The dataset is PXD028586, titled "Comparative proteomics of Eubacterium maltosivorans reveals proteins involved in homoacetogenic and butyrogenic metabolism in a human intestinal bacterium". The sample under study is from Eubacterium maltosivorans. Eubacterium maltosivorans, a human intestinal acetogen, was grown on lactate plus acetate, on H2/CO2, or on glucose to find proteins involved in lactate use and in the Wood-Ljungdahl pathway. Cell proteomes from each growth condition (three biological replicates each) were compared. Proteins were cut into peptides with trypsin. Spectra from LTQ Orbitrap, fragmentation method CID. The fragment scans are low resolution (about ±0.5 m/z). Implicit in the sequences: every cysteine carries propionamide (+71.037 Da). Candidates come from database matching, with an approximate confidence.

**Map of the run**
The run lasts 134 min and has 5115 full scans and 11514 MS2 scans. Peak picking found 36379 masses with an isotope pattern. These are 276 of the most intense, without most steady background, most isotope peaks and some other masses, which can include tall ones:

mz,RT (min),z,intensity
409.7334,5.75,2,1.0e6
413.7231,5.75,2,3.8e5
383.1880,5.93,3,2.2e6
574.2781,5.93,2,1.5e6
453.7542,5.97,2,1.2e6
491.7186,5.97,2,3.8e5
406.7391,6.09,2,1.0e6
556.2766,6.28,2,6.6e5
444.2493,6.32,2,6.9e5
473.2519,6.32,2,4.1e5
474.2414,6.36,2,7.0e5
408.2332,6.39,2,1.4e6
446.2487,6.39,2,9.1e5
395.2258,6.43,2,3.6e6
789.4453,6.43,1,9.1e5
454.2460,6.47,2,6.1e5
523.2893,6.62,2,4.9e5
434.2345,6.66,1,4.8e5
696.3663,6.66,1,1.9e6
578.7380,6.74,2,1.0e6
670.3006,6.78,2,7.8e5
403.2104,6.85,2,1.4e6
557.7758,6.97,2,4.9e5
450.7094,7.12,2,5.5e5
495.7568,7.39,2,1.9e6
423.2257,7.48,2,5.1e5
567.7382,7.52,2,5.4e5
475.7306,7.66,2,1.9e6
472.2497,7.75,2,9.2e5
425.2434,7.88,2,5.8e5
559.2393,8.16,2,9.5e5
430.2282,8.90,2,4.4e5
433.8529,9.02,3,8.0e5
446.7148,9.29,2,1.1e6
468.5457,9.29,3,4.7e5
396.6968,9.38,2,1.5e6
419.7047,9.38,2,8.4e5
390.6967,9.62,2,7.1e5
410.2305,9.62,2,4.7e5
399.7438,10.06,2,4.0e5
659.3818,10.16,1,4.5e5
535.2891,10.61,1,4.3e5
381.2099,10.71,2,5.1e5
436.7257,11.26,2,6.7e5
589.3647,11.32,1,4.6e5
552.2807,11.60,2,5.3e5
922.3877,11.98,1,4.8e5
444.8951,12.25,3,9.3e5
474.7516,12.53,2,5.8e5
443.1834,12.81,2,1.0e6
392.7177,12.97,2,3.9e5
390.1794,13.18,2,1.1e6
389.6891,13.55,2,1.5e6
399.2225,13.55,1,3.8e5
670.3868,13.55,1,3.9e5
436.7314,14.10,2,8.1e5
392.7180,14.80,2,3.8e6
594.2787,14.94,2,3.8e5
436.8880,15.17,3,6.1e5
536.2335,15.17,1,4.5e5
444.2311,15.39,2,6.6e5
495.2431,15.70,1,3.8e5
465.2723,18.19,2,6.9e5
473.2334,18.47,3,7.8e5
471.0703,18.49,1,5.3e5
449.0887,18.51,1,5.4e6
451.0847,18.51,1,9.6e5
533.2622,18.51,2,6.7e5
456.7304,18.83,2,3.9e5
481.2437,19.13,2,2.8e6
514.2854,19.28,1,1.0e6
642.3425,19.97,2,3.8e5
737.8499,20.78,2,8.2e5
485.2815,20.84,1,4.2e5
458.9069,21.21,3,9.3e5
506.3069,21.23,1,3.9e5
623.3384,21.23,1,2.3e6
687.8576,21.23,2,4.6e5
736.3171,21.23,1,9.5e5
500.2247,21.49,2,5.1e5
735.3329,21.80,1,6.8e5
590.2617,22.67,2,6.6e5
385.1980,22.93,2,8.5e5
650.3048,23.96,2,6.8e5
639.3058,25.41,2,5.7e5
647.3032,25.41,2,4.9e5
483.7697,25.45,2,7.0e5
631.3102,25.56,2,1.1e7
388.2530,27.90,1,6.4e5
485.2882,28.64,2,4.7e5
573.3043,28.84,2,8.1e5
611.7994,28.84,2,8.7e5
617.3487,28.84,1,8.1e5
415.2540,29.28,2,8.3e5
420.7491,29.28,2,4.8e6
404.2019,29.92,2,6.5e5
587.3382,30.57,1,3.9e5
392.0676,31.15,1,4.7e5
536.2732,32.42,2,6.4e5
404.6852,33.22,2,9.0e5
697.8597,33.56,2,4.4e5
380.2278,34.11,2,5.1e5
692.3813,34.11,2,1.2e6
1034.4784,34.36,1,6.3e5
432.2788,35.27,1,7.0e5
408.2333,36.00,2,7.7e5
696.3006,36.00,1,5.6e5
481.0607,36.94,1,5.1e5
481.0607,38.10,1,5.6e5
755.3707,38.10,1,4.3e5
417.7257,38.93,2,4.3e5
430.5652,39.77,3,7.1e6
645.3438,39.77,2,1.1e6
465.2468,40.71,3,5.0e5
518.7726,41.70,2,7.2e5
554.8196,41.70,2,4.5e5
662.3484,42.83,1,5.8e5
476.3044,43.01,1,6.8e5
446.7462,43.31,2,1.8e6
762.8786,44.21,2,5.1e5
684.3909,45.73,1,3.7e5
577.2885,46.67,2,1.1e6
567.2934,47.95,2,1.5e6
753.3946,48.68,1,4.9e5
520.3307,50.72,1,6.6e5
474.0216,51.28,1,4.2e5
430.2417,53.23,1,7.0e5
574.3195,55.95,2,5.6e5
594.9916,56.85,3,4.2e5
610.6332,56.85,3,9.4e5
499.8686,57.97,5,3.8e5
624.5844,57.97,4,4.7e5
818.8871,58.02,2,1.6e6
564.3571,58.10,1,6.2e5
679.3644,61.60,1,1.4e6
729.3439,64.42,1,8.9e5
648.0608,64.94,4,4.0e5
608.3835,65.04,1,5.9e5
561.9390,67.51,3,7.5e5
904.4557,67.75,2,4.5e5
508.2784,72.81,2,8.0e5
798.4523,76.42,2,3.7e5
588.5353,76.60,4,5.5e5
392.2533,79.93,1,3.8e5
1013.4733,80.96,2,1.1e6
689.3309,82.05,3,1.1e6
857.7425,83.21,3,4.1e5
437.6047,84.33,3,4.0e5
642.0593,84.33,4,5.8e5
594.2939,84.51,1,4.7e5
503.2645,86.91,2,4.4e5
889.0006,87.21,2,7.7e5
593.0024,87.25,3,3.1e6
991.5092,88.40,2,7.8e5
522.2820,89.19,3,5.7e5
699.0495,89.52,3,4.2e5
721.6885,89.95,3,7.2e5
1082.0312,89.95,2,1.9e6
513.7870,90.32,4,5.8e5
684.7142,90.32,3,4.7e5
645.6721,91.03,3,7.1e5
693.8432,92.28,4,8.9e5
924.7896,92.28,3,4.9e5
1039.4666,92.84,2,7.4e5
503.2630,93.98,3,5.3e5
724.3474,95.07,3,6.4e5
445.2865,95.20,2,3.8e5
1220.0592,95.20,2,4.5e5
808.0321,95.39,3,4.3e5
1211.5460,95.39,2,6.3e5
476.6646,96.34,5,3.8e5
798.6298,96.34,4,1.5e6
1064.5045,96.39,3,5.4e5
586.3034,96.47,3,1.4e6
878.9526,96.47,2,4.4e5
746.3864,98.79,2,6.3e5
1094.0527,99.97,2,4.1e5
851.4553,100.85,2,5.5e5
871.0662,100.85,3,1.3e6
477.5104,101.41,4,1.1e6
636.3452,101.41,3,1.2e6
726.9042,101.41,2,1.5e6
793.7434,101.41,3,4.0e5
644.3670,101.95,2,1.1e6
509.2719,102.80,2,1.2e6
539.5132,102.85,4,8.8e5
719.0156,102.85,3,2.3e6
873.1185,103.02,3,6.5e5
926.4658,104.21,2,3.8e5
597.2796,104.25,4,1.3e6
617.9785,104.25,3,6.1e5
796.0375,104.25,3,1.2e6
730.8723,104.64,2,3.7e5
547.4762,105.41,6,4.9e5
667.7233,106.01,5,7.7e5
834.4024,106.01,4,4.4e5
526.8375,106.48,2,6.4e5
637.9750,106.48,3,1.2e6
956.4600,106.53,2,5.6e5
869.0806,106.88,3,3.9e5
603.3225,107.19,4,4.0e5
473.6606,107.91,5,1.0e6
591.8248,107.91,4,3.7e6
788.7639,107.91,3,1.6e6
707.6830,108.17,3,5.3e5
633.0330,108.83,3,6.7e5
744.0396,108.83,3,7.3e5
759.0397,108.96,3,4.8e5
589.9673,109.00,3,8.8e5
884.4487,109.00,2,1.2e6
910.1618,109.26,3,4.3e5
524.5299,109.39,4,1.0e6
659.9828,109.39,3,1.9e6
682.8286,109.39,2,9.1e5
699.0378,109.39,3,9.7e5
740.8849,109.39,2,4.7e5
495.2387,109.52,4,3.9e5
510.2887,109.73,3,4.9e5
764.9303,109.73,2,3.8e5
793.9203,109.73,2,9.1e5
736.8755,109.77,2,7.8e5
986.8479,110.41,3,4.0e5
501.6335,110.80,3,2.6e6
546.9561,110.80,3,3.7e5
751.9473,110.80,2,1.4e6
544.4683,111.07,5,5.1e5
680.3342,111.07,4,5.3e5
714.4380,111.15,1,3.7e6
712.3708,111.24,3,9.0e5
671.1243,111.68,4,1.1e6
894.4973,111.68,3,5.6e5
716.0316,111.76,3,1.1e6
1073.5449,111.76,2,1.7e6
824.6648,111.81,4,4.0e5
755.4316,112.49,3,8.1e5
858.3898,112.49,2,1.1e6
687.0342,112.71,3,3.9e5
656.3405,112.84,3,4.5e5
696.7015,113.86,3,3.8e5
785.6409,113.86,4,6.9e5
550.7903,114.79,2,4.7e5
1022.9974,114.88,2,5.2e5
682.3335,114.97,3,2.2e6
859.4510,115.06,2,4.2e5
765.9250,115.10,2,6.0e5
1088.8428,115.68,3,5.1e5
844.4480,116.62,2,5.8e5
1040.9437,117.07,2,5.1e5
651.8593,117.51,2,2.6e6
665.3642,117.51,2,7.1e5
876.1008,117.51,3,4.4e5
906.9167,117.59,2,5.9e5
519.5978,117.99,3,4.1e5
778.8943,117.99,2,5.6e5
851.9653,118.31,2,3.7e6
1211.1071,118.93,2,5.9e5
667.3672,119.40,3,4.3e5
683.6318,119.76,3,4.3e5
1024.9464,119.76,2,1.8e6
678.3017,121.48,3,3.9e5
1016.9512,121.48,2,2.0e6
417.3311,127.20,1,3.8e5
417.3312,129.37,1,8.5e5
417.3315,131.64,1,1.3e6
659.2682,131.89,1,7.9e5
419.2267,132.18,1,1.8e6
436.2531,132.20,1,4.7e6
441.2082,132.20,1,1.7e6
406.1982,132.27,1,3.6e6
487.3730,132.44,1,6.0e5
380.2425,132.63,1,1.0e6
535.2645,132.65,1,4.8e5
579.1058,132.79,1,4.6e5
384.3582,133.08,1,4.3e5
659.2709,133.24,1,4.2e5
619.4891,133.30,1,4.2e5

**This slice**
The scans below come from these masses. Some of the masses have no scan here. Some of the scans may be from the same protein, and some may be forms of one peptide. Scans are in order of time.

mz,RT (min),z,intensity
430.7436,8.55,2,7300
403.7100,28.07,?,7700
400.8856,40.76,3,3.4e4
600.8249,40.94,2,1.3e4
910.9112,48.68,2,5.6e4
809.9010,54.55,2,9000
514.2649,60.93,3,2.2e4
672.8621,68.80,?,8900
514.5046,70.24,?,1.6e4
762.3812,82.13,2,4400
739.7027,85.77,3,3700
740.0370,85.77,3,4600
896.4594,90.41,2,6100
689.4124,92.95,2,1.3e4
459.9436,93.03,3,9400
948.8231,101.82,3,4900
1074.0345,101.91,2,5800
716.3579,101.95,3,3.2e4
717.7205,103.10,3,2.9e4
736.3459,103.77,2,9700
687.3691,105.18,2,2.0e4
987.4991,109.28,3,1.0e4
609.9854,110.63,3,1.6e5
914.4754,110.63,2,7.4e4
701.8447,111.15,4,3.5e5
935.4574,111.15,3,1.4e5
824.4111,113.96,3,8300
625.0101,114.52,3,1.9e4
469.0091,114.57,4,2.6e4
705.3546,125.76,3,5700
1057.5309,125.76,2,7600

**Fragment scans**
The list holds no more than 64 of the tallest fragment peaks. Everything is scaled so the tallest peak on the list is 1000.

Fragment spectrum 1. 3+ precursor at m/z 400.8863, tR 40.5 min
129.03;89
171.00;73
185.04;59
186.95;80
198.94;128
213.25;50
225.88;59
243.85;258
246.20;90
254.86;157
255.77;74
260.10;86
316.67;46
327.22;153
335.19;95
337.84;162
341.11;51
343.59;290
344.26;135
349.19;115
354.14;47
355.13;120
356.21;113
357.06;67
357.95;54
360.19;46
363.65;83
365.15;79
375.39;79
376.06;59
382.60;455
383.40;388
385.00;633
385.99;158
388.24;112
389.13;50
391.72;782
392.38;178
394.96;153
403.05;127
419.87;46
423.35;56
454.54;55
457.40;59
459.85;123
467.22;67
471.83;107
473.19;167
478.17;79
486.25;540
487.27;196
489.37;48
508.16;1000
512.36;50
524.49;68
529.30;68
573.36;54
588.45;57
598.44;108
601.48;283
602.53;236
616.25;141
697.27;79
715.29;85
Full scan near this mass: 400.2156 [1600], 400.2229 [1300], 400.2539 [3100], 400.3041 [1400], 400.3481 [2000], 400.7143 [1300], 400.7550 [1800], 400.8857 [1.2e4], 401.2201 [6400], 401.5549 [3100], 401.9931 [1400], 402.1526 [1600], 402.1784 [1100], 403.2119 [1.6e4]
Putative IDs:
#1 DASKVDVPELK, 95%
Identified fragments:
b2 186.95
y4^2 243.85
a3 246.20
y2 260.10
b7-18^2 349.19
precursor-18^3 394.96
y4 486.25
y4+i 487.27
y9^2 508.16
b6 616.25
b7 715.29

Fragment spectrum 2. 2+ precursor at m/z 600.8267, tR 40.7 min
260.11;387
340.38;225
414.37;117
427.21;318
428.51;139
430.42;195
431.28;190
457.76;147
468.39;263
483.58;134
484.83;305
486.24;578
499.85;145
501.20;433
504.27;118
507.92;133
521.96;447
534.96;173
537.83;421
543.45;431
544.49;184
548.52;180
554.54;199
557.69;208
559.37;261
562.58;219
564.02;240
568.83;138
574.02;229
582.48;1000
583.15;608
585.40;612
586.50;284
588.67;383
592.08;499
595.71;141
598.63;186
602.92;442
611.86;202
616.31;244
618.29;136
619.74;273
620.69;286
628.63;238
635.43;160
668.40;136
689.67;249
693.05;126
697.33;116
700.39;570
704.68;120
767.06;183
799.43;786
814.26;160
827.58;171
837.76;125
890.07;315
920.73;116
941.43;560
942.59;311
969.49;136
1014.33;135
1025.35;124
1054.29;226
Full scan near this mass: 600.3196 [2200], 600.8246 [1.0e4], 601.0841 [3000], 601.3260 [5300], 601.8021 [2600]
The same neutral mass as scan 1, in a different charge state and at about the same time. Recurring here: that scan's b6, y2, y4 and y9^2.
Putative IDs:
#1 DASKVDVPELK, 99%
Identified fragments:
y2 260.11
y4 486.24
b5 501.20
y9^2 507.92
y10^2 543.45
y5 585.40
y5+i 586.50
precursor-18^2 592.08
b6 616.31
b7-18 697.33
y6 700.39
y7 799.43
b9 941.43
b9+i 942.59

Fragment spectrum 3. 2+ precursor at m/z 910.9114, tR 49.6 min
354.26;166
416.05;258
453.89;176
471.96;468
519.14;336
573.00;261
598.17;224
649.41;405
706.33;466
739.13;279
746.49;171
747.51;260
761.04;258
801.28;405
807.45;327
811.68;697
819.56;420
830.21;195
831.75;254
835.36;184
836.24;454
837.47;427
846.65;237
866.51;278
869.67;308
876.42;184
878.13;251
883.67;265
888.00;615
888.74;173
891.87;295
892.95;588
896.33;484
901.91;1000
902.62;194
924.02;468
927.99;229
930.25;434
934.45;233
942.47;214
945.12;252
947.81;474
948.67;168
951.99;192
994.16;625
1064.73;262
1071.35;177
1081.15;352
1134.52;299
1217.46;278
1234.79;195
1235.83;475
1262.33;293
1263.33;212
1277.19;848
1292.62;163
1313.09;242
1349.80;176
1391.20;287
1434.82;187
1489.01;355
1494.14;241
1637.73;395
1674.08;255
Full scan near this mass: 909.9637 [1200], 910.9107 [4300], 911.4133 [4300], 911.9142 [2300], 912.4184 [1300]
Putative IDs:
#1 SVDAVYDSDPEVNPDAK, 90%
Identified fragments:
y8 869.67
precursor-18^2 901.91
b9-18 934.45
y10 1071.35
y12 1349.80

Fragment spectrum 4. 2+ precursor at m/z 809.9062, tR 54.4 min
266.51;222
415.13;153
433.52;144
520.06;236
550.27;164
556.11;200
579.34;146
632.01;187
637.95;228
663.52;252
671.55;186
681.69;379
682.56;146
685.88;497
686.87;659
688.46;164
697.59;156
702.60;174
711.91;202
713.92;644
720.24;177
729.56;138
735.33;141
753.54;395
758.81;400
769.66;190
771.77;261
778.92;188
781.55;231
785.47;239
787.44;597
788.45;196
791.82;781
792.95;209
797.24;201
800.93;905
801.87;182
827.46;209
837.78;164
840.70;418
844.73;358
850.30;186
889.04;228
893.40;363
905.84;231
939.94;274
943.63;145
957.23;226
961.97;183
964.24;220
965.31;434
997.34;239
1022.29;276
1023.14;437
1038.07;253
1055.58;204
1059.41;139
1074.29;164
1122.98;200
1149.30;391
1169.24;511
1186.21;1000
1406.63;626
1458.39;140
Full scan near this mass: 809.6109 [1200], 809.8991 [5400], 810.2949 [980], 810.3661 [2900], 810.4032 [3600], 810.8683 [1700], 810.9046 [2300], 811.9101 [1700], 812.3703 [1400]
Putative IDs:
#1 LVEENEEIVMGTQK, 90%
Identified fragments:
y4-18 415.13
b6 713.92
y13^2 753.54
precursor-18^2 800.93
b10 1186.21
y12 1406.63

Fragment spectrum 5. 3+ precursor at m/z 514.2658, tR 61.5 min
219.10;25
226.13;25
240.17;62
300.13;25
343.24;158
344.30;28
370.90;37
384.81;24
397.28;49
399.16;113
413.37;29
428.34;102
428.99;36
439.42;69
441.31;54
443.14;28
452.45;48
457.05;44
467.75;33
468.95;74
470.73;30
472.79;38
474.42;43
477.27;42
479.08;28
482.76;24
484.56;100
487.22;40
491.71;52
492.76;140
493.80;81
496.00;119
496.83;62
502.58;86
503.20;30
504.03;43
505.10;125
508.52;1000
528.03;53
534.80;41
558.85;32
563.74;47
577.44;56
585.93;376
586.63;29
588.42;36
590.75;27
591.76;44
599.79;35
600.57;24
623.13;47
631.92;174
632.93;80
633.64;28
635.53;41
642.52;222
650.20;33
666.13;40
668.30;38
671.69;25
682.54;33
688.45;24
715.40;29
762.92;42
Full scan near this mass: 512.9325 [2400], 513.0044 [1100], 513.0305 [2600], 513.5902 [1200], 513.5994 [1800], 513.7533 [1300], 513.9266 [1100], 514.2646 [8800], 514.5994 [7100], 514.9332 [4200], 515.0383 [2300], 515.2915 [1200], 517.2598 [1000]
Putative IDs:
#1 QEIWERENIAPR, 98%
Identified fragments:
y3 343.24
y7^2 428.34
y8^2 492.76
precursor-18^3 508.52
y9^2 585.93
y10^2 642.52

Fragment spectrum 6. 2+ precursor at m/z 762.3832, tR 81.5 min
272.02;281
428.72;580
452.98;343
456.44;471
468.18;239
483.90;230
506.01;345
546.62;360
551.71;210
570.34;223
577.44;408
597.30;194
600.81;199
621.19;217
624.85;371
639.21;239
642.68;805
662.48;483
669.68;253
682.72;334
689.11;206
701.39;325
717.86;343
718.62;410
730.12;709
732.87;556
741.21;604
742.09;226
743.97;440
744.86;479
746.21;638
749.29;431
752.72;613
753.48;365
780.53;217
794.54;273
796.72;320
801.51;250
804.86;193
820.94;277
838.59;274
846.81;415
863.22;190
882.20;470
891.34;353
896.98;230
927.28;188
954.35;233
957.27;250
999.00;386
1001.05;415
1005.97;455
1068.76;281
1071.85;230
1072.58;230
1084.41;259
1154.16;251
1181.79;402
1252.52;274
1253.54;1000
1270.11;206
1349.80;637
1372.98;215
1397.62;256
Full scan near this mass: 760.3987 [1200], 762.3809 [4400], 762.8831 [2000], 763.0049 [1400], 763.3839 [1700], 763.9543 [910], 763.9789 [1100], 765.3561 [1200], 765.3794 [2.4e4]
Putative IDs:
#1 (pyro)-QEIWERENIAPR, 95%
Identified fragments:
y7^2 428.72
y4 456.44
y8-18^2 483.90
y5 570.34
y10^2 642.68
y7-17 838.59
b7 954.35
b8 1068.76
b9 1181.79
b10 1252.52
b11 1349.80

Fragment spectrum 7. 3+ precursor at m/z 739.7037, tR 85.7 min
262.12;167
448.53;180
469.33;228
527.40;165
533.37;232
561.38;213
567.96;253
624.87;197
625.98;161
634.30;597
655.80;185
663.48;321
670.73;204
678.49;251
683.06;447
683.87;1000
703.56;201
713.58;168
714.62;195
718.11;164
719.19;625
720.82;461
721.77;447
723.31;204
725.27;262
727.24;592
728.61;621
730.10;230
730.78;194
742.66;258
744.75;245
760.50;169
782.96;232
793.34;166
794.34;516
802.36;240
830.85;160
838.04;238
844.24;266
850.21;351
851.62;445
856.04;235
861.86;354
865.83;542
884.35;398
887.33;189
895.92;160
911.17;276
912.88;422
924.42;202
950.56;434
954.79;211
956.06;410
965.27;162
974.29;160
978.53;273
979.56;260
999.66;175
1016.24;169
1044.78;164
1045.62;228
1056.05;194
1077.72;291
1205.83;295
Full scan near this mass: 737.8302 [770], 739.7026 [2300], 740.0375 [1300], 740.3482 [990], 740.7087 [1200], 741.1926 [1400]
Putative IDs:
#1 GEILTGRENILAVSEEEDSR, 90%
Identified fragments:
y2 262.12
y10^2 567.96
b12^2 or y17-18^3 634.30
b13^2 683.87
y19^3 720.82
b14^2 or b7 727.24
y7 851.62
y8 950.56
b18^2 978.53
y18^2 1016.24

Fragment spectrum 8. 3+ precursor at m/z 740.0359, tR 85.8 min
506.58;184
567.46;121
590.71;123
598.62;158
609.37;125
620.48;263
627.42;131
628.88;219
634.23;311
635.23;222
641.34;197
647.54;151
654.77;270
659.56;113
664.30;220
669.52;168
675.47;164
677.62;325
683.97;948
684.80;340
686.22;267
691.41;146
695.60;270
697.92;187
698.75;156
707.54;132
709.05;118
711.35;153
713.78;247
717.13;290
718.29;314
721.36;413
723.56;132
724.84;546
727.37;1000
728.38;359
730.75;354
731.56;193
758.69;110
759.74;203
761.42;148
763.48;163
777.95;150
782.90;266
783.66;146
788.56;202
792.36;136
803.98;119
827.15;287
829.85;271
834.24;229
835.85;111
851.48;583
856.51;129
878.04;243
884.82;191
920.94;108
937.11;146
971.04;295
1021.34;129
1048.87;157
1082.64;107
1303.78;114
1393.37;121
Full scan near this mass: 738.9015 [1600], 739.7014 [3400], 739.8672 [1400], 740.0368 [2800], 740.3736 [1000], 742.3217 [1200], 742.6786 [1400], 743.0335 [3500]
Putative IDs:
#1 GEILTGRENILAVSEEEDSR picked at isotope +1, 45%
Identified fragments:
b12^2 634.23
y18^3 677.62
b13^2 683.97
b14-18^2 718.29
b7 or b14^2 727.37
b15^2 792.36
y7-17 834.24
y7 851.48
b8 or b16^2 856.51
b17^2 920.94
y9 1021.34

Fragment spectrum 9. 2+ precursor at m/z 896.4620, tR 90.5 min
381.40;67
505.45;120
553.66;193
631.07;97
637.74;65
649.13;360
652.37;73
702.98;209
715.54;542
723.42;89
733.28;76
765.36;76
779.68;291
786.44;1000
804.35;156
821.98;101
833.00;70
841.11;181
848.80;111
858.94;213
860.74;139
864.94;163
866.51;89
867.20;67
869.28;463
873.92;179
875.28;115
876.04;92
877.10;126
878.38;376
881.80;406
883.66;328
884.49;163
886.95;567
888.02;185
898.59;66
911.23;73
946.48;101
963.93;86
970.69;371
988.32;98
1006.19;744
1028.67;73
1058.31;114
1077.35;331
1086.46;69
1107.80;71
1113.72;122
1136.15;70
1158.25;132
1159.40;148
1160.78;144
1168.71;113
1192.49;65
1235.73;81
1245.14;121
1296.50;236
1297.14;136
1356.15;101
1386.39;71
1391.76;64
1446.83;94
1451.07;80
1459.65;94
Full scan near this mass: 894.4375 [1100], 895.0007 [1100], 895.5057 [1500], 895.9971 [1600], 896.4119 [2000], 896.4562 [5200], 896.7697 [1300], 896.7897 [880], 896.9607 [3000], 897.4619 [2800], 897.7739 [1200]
Putative IDs:
#1 YVEDDSIAIAPIVSSGR, 90%
Identified fragments:
y5 505.45
y7 715.54
y15^2 765.36
y8 786.44
b7-18 804.35
b8-18 875.28
y10 970.69
b9-18 988.32
b10 1077.35

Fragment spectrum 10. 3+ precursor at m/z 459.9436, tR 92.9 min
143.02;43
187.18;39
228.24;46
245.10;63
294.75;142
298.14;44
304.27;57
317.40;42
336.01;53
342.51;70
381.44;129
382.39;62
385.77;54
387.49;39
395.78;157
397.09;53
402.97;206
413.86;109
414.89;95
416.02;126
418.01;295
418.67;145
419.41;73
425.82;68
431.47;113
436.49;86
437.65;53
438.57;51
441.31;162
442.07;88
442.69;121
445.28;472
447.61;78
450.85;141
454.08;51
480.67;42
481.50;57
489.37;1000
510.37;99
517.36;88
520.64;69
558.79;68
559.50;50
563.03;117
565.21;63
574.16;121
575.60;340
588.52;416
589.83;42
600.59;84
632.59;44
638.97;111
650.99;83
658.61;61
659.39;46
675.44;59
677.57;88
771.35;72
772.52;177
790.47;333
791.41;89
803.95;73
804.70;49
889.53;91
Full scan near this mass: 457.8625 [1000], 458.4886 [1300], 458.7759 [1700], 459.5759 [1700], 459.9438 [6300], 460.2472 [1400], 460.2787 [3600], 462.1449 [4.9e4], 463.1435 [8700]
Putative IDs:
#1 ILHLVTLVANER, 99%
Identified fragments:
y5^2 294.75
y2 304.27
b7^2 395.78
y3 418.01
b8-18^2 436.49
b8^2 445.28
y4 489.37
y5 588.52
b6 677.57
b7-18 772.52
b7 790.47
b7+i 791.41
b8 889.53

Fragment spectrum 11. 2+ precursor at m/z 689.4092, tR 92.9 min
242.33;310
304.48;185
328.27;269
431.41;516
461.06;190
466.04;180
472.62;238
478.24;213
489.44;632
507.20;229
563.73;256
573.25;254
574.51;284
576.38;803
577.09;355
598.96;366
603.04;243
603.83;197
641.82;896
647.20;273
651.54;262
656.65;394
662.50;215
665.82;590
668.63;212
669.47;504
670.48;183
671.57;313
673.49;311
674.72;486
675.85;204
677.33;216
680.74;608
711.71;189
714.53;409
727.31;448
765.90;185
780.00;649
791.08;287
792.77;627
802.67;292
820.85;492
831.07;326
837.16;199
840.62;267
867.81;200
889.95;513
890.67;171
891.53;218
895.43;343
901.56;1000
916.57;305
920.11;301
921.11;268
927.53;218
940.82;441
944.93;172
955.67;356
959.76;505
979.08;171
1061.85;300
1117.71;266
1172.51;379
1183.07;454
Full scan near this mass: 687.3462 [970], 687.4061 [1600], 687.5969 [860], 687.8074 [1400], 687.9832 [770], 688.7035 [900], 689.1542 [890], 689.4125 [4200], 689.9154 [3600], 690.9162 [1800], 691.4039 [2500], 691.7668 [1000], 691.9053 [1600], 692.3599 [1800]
The same neutral mass as scan 10, at another charge and at about the same time. The peaks in common include scan 10's b6, y2 and y4.
Putative IDs:
#1 ILHLVTLVANER, 90%
Identified fragments:
y2 304.48
y4 489.44
b5 or y10^2 576.38
b6 677.33
precursor-18^2 680.74
y7 802.67
y8 901.56

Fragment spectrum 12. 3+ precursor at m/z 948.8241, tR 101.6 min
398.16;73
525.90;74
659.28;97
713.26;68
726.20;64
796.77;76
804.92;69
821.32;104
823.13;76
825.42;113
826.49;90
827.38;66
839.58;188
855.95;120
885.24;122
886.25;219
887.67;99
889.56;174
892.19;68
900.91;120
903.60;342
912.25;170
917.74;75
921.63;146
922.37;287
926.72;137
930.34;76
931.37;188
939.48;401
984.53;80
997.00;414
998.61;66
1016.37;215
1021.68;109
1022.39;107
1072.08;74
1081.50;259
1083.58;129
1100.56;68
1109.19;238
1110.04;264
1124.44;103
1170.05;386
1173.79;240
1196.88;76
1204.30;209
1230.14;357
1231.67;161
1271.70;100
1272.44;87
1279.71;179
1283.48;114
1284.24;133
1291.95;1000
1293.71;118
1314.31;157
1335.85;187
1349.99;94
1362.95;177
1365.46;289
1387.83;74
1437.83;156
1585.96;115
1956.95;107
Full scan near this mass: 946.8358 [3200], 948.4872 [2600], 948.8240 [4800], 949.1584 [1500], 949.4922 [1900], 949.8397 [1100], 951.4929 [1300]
Putative IDs:
#1 VWVNKGEILTGRENILAVSEEEDSR picked at isotope +1, 30%
#2 VWVNKGEILTGREN(deam)ILAVSEEEDSR, 30%
Identified fragments (first sequence):
b22^3 823.13
b16^2 912.25
b8 926.72
b18^2 997.00
y18^2 1016.37
b9-18 or y9 1021.68
y20^2 1109.19
b21^2 1170.05
y22^2 1230.14
y23^2 1279.71
b23^2 1291.95

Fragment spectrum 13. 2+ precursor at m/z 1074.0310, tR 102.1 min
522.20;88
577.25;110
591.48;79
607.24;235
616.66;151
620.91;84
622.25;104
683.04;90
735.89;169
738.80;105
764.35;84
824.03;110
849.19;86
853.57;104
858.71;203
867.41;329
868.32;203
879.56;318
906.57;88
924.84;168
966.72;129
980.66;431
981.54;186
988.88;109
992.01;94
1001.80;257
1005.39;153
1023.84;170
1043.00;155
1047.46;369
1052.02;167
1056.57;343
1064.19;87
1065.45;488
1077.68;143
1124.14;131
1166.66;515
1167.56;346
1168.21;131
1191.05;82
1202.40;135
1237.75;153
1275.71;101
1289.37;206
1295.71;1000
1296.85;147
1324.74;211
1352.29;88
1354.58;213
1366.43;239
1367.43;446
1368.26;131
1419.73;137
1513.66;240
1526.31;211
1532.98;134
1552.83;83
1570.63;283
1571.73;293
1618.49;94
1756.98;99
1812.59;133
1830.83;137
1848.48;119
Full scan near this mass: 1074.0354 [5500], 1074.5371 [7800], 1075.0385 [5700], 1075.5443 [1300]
Putative IDs:
#1 ANIDYGFAEADTTYGKLGIK, 99%
Identified fragments:
b5 577.25
b7-17 764.35
y16^2 867.41
y8 879.56
y9 980.66
precursor-18^2 1065.45
y10-18 1077.68
y11 1166.66
y12 1295.71
y12+i 1296.85
y14 1513.66
y15-18 1552.83
y15 1570.63
b17 1830.83

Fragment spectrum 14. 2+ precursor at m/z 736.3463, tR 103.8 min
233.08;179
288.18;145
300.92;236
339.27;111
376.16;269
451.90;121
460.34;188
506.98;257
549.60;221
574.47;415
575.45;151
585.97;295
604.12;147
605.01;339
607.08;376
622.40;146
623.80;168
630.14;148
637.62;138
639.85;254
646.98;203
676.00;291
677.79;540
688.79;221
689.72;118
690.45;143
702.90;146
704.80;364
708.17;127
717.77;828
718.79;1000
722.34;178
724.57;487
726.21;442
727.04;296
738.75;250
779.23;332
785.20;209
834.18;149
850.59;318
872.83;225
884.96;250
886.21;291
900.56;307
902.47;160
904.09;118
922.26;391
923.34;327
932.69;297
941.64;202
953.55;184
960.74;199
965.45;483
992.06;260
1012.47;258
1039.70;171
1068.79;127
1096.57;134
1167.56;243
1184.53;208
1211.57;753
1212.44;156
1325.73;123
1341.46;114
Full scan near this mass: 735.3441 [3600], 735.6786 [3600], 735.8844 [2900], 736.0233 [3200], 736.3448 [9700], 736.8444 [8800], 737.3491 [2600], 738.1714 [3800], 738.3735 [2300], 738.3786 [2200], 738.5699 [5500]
Putative IDs:
#1 FIDMDLYNGDLR, 99%
Identified fragments:
y2 288.18
b3 376.16
y4 460.34
y5 574.47
y5+i 575.45
b5 622.40
y7 850.59
y8 965.45
b8 1012.47
y9 1096.57
b10-17 1167.56
b10 1184.53
y10 1211.57
y10+i 1212.44

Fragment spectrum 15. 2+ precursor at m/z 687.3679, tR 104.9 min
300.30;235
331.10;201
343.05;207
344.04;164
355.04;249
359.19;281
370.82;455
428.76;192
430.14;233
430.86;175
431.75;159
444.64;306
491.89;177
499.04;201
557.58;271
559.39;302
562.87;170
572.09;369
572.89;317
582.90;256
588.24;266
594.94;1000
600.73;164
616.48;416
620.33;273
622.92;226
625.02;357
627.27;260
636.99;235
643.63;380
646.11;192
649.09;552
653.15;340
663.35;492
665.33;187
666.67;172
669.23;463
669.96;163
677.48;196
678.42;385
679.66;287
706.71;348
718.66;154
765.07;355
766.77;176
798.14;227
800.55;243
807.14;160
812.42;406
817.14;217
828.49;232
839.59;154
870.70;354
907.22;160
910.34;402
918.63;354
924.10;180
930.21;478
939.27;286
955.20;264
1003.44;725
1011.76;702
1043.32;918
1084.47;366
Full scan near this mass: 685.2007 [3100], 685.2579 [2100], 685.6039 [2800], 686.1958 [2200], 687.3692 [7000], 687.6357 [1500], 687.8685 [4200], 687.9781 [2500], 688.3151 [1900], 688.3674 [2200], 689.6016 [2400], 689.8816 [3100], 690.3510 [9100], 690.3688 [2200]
Putative IDs:
#1 AAEVDAEMILLAK, 95%
Identified fragments:
y3 331.10
a4 343.05
b4 370.82
y8^2 444.64
y11^2 616.48
precursor-18^2 678.42
b8 or y7 817.14
b9 930.21
y9 1003.44
b10 1043.32

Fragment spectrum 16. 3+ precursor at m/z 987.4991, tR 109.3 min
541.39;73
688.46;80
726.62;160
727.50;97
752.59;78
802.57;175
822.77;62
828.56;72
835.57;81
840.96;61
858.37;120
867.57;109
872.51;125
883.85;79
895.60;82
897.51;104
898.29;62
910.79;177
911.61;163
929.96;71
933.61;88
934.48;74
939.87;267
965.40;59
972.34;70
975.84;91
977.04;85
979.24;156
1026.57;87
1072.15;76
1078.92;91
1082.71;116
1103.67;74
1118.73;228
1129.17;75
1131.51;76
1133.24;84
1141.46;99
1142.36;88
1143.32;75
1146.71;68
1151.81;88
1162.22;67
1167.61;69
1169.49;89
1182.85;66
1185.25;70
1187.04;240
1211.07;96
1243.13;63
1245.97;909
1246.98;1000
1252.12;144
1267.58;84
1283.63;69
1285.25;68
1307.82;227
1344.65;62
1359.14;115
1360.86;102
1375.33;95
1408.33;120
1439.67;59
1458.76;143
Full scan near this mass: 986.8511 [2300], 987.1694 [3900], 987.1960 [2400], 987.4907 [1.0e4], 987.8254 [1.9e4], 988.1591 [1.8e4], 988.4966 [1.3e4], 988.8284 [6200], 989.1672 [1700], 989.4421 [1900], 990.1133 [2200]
Putative IDs:
#1 RIAAEWGLEDTDTKETYALAHELAEK, 90%
Identified fragments:
b5 541.39
y6 or y19^3 726.62
y14^2 802.57
b15^2 858.37
b23^3 872.51
b8 897.51
y16^2 or y8 910.79
b9 1026.57
b19^2 1082.71
b21^2 1187.04
y21^2 1211.07
y11 1245.97
b23^2 1307.82
b13 1458.76

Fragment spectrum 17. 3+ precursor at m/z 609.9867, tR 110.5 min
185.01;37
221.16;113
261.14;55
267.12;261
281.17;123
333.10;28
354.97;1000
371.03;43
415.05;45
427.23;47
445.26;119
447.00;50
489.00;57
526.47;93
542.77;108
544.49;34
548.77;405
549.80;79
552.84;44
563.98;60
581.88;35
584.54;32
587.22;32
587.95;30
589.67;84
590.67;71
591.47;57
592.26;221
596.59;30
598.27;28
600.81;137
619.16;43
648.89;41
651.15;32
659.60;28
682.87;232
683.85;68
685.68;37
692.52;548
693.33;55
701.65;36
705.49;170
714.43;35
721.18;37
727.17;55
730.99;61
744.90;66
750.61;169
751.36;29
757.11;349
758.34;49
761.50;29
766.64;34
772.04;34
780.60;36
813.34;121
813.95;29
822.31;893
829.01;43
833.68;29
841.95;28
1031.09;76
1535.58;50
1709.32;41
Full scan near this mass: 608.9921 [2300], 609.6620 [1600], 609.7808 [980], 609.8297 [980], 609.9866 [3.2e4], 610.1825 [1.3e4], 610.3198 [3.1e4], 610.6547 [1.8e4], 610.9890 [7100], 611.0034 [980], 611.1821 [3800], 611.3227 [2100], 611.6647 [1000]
Putative IDs:
#1 ALMEFGKPFGTQNFLK, 99%
Identified fragments:
b2 185.01
b4-18 427.23
b4 445.26
y9^2 526.47
y14-18^3 542.77
y14^3 548.77
b5 592.26
y11^2 619.16
y12^2 692.52
y6 750.61
y13^2 757.11
y14-18^2 813.34
y14^2 822.31

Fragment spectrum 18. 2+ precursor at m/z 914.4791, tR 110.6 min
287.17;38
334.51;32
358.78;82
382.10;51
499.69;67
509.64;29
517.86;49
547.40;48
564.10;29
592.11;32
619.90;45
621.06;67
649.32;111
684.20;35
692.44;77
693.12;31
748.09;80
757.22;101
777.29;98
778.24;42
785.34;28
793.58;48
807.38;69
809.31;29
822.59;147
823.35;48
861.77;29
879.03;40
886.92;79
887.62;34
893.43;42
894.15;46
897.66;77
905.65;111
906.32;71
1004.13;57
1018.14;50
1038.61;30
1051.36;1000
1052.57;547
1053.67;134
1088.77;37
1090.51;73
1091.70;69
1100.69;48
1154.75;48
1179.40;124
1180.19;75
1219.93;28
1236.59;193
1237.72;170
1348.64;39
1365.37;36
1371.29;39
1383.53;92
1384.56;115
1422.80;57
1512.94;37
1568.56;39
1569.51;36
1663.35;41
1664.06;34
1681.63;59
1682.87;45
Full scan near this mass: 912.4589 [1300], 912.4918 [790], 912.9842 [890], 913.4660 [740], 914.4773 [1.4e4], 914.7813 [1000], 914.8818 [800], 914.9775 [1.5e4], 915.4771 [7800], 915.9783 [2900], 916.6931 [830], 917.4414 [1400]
The same neutral mass as scan 17, in a different charge state and at about the same time. Shared peaks include that scan's b5, y12^2, y13^2 and y14^2.
Putative IDs:
#1 ALMEFGKPFGTQNFLK, 99%
Identified fragments:
a5 564.10
b5 592.11
y5 or b6 649.32
y12^2 692.44
y13^2 757.22
b7 777.29
b7+i 778.24
y7 807.38
y14^2 822.59
y15^2 879.03
precursor-18^2 905.65
y9 1051.36
b11 or y10 1179.40
y11 1236.59
y11+i 1237.72
y12 1383.53
b14 1568.56
b14+i 1569.51
b15 1681.63

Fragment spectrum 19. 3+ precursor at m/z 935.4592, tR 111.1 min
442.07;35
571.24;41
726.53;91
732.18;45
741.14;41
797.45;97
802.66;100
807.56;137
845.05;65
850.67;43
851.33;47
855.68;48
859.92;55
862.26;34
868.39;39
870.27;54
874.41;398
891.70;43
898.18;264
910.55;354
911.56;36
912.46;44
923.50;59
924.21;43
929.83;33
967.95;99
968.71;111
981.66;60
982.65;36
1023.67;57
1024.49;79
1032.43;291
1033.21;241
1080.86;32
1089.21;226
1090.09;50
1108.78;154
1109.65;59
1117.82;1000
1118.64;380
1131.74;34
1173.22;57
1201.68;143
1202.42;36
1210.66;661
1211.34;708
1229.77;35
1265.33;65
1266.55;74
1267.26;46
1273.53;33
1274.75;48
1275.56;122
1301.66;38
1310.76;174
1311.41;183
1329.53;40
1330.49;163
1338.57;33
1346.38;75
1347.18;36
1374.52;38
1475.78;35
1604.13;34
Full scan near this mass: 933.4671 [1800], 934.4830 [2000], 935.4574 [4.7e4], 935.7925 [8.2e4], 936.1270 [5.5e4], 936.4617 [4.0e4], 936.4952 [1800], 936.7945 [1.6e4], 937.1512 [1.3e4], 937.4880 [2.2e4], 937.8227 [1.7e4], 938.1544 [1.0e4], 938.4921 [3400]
Relative to scan 16, this peptide measures about 156.12 Da lighter. Recurring here: that scan's y14^2 and y21^2. Shifted by that mass, divided by the ion's charge: scan 16's b23^2 to 1229.77 (b22^2 here).
Putative IDs:
#1 IAAEWGLEDTDTKETYALAHELAEK, 99%
Identified fragments:
y6 726.53
y7 797.45
y14^2 802.66
y21^3 807.56
y15^2 859.92
y23^3 874.41
y24^3 898.18
y8 910.55
y8+i 911.56
b16^2 912.46
y17^2 967.95
y9 981.66
y9+i 982.65
y18^2 1032.43
y19^2 1089.21
b20^2 or y20-18^2 1108.78
y20^2 1117.82
b21^2 1173.22
b11 1201.68
y21^2 1210.66
b22^2 1229.77
b23^2 1265.33
y22^2 1275.56
y23^2 1310.76
y24^2 1346.38

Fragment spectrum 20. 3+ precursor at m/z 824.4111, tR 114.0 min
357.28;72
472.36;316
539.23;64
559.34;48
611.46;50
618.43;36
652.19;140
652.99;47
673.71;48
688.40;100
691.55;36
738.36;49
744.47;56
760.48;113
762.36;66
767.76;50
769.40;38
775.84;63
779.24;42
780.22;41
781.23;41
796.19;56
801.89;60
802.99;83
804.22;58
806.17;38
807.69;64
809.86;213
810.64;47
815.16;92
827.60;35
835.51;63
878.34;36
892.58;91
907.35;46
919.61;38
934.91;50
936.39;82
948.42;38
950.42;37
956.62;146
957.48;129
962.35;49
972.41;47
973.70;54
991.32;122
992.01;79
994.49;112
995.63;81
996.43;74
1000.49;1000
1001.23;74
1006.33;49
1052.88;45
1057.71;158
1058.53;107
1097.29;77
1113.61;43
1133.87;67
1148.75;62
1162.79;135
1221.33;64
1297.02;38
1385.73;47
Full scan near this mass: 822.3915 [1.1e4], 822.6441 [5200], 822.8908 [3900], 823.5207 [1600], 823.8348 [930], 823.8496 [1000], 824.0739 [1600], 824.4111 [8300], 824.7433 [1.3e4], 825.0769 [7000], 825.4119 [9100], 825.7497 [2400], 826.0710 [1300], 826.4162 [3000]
Putative IDs:
#1 LMTEGVKEWTGAAYVFESDPIK, 99%
Identified fragments:
y3 357.28
y4 472.36
y5 559.34
b12^2 652.19
y6 688.40
b14-18^2 760.48
b14^2 769.40
b15-18^2 809.86
y7 835.51
b16^2 892.58
b18^2 1000.49
b9-17 or b19^2 1057.71

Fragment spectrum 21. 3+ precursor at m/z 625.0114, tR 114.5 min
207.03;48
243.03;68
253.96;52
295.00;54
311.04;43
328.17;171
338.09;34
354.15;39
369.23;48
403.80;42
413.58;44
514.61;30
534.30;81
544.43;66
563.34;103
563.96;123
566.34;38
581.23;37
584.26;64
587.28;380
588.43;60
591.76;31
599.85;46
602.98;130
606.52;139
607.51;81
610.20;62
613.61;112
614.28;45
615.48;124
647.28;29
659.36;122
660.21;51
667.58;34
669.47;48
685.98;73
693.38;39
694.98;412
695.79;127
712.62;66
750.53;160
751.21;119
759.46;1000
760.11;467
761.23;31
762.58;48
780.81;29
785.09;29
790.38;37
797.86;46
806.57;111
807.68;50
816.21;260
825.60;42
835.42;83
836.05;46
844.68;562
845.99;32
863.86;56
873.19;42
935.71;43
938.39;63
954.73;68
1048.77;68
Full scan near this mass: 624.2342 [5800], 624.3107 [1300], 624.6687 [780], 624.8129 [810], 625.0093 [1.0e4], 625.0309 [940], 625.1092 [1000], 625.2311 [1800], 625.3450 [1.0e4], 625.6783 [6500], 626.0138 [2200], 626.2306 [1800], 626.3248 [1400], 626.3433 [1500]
Putative IDs:
#1 GGAGIEALRLELEKMTGK, 99%
Identified fragments:
b4 243.03
a5 328.17
b11^2 534.30
y15^3 563.34
y16^3 587.28
y10^2 602.98
y11^2 659.36
b8 669.47
y6 693.38
y12^2 694.98
y13-18^2 750.53
y13^2 759.46
b15^2 785.09
y7 806.57
y7+i 807.68
y14^2 816.21
b9 825.60
b16^2 or y15-18^2 835.42
y15^2 844.68
y9 1048.77

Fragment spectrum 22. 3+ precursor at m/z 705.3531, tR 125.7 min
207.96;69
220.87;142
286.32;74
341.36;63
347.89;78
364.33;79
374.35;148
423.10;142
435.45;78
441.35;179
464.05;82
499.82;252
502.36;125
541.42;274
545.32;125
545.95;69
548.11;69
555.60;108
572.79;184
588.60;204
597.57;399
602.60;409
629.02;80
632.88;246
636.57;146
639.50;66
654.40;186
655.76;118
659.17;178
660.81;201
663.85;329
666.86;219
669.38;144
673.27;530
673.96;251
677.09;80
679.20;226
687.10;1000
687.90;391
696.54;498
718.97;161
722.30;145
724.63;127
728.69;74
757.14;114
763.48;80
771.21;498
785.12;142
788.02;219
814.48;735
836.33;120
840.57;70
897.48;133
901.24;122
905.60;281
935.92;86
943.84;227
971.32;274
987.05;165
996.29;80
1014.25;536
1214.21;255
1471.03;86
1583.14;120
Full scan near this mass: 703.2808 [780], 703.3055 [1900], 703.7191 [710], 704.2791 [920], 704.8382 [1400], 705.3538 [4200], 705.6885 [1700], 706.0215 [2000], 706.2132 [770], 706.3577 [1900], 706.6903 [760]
Putative IDs:
#1 NIDMDAQLIAENIAGQLER, 99%
Identified fragments:
y4 545.32
b12-18^2 655.76
y12^2 663.85
y6 673.27
b14^2 757.14
y14^2 763.48
b7-17 771.21
b15^2 785.12
b7 788.02
b8 901.24
b17^2 905.60
y17^2 943.84
b9-18 996.29
b9 1014.25
b11 1214.21

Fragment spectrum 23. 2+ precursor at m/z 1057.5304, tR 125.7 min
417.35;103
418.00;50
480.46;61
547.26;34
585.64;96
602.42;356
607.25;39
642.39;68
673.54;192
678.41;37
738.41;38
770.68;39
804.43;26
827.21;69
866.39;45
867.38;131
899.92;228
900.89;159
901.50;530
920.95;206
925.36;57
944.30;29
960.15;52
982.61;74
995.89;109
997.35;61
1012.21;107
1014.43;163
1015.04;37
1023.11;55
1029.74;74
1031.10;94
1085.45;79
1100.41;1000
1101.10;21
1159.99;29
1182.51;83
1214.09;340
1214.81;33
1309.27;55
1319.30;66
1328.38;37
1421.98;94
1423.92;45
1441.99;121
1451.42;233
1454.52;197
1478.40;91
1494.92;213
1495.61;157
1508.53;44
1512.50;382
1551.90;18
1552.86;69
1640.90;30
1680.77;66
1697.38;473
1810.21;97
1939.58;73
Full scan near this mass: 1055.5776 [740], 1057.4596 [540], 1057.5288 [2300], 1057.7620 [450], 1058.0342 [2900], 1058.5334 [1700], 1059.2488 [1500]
The same neutral mass as scan 22, in a different charge state and at about the same time. Shared peaks include scan 22's b8, b9, y6 and y17^2.
Putative IDs:
#1 NIDMDAQLIAENIAGQLER, 99%
Identified fragments:
y3 417.35
y5 602.42
b6-18 642.39
y6 673.54
b8 901.50
y17^2 944.30
b9-17 997.35
b9 1014.43
y9 1029.74
b10 1085.45
y10 1100.41
y11 1214.09
b11 1214.81
b13-18 1423.92
b13 1441.99
b14-18 1494.92
b14-17 1495.61
b14 1512.50
b15-18 1551.90
b15-17 1552.86
y15 1640.90
b16-17 1680.77

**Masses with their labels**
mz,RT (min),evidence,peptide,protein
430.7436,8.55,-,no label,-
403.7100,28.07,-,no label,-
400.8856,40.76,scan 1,DASKVDVPELK,cooS
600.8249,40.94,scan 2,DASKVDVPELK,cooS
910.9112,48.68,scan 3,SVDAVYDSDPEVNPDAK,pyrH
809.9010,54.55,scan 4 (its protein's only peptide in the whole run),LVEENEEIVMGTQK,gyrA (rests on one peptide)
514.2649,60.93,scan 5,QEIWERENIAPR,cooS
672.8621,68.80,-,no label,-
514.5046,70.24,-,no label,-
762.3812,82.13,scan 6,(pyro)-QEIWERENIAPR,cooS
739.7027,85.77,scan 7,GEILTGRENILAVSEEEDSR,rpsC
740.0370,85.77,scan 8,GEILTGRENILAVSEEEDSR picked at isotope +1 (only a guess),"rpsC, if the peptide is right"
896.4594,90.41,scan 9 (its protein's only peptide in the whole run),YVEDDSIAIAPIVSSGR,Probable nitronate monooxygenase (A0A4P9C3W6) (rests on one peptide)
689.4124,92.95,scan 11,ILHLVTLVANER,cooS
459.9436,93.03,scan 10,ILHLVTLVANER,cooS
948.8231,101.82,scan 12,VWVNKGEILTGRENILAVSEEEDSR picked at isotope +1 (only a guess),"rpsC, if the peptide is right"
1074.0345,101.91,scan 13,ANIDYGFAEADTTYGKLGIK,rpsC
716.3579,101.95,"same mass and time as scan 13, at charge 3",ANIDYGFAEADTTYGKLGIK,rpsC
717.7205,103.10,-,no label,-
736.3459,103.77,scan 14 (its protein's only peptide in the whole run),FIDMDLYNGDLR,Glycoside hydrolase family 25 (A0A4P9C5W8) (rests on one peptide)
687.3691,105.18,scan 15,AAEVDAEMILLAK,pyrH
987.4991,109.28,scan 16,RIAAEWGLEDTDTKETYALAHELAEK,cooS
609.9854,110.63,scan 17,ALMEFGKPFGTQNFLK,cooS
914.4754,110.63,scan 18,ALMEFGKPFGTQNFLK,cooS
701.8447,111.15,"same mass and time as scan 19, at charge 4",IAAEWGLEDTDTKETYALAHELAEK,cooS
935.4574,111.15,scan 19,IAAEWGLEDTDTKETYALAHELAEK,cooS
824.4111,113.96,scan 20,LMTEGVKEWTGAAYVFESDPIK,cooS
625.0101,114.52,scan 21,GGAGIEALRLELEKMTGK,rpsC
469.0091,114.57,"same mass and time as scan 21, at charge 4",GGAGIEALRLELEKMTGK,rpsC
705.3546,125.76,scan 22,NIDMDAQLIAENIAGQLER,rpsC
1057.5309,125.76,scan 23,NIDMDAQLIAENIAGQLER,rpsC

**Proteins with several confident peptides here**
- Scans 1, 2, 5, 6, 10, 11, 16, 17, 18, 19 and 20: 7 peptides of Carbon monoxide dehydrogenase (cooS, A0A4P9CC47). These scans cover residues 123-164, 171-182, 391-401, 529-540 and 592-613 of its 631 residues.
- Scans 3 and 15: 2 peptides of Uridylate kinase (pyrH, A0A2A5TG69). These scans cover residues 147-176 of its 237 residues.
- Scans 7, 13, 21, 22 and 23: 4 peptides of Small ribosomal subunit protein uS3 (rpsC, A0A4P9C8C9). These scans cover residues 80-97, 108-126, 180-199 and 205-224 of its 240 residues. Scans 8 and 12 may belong here too.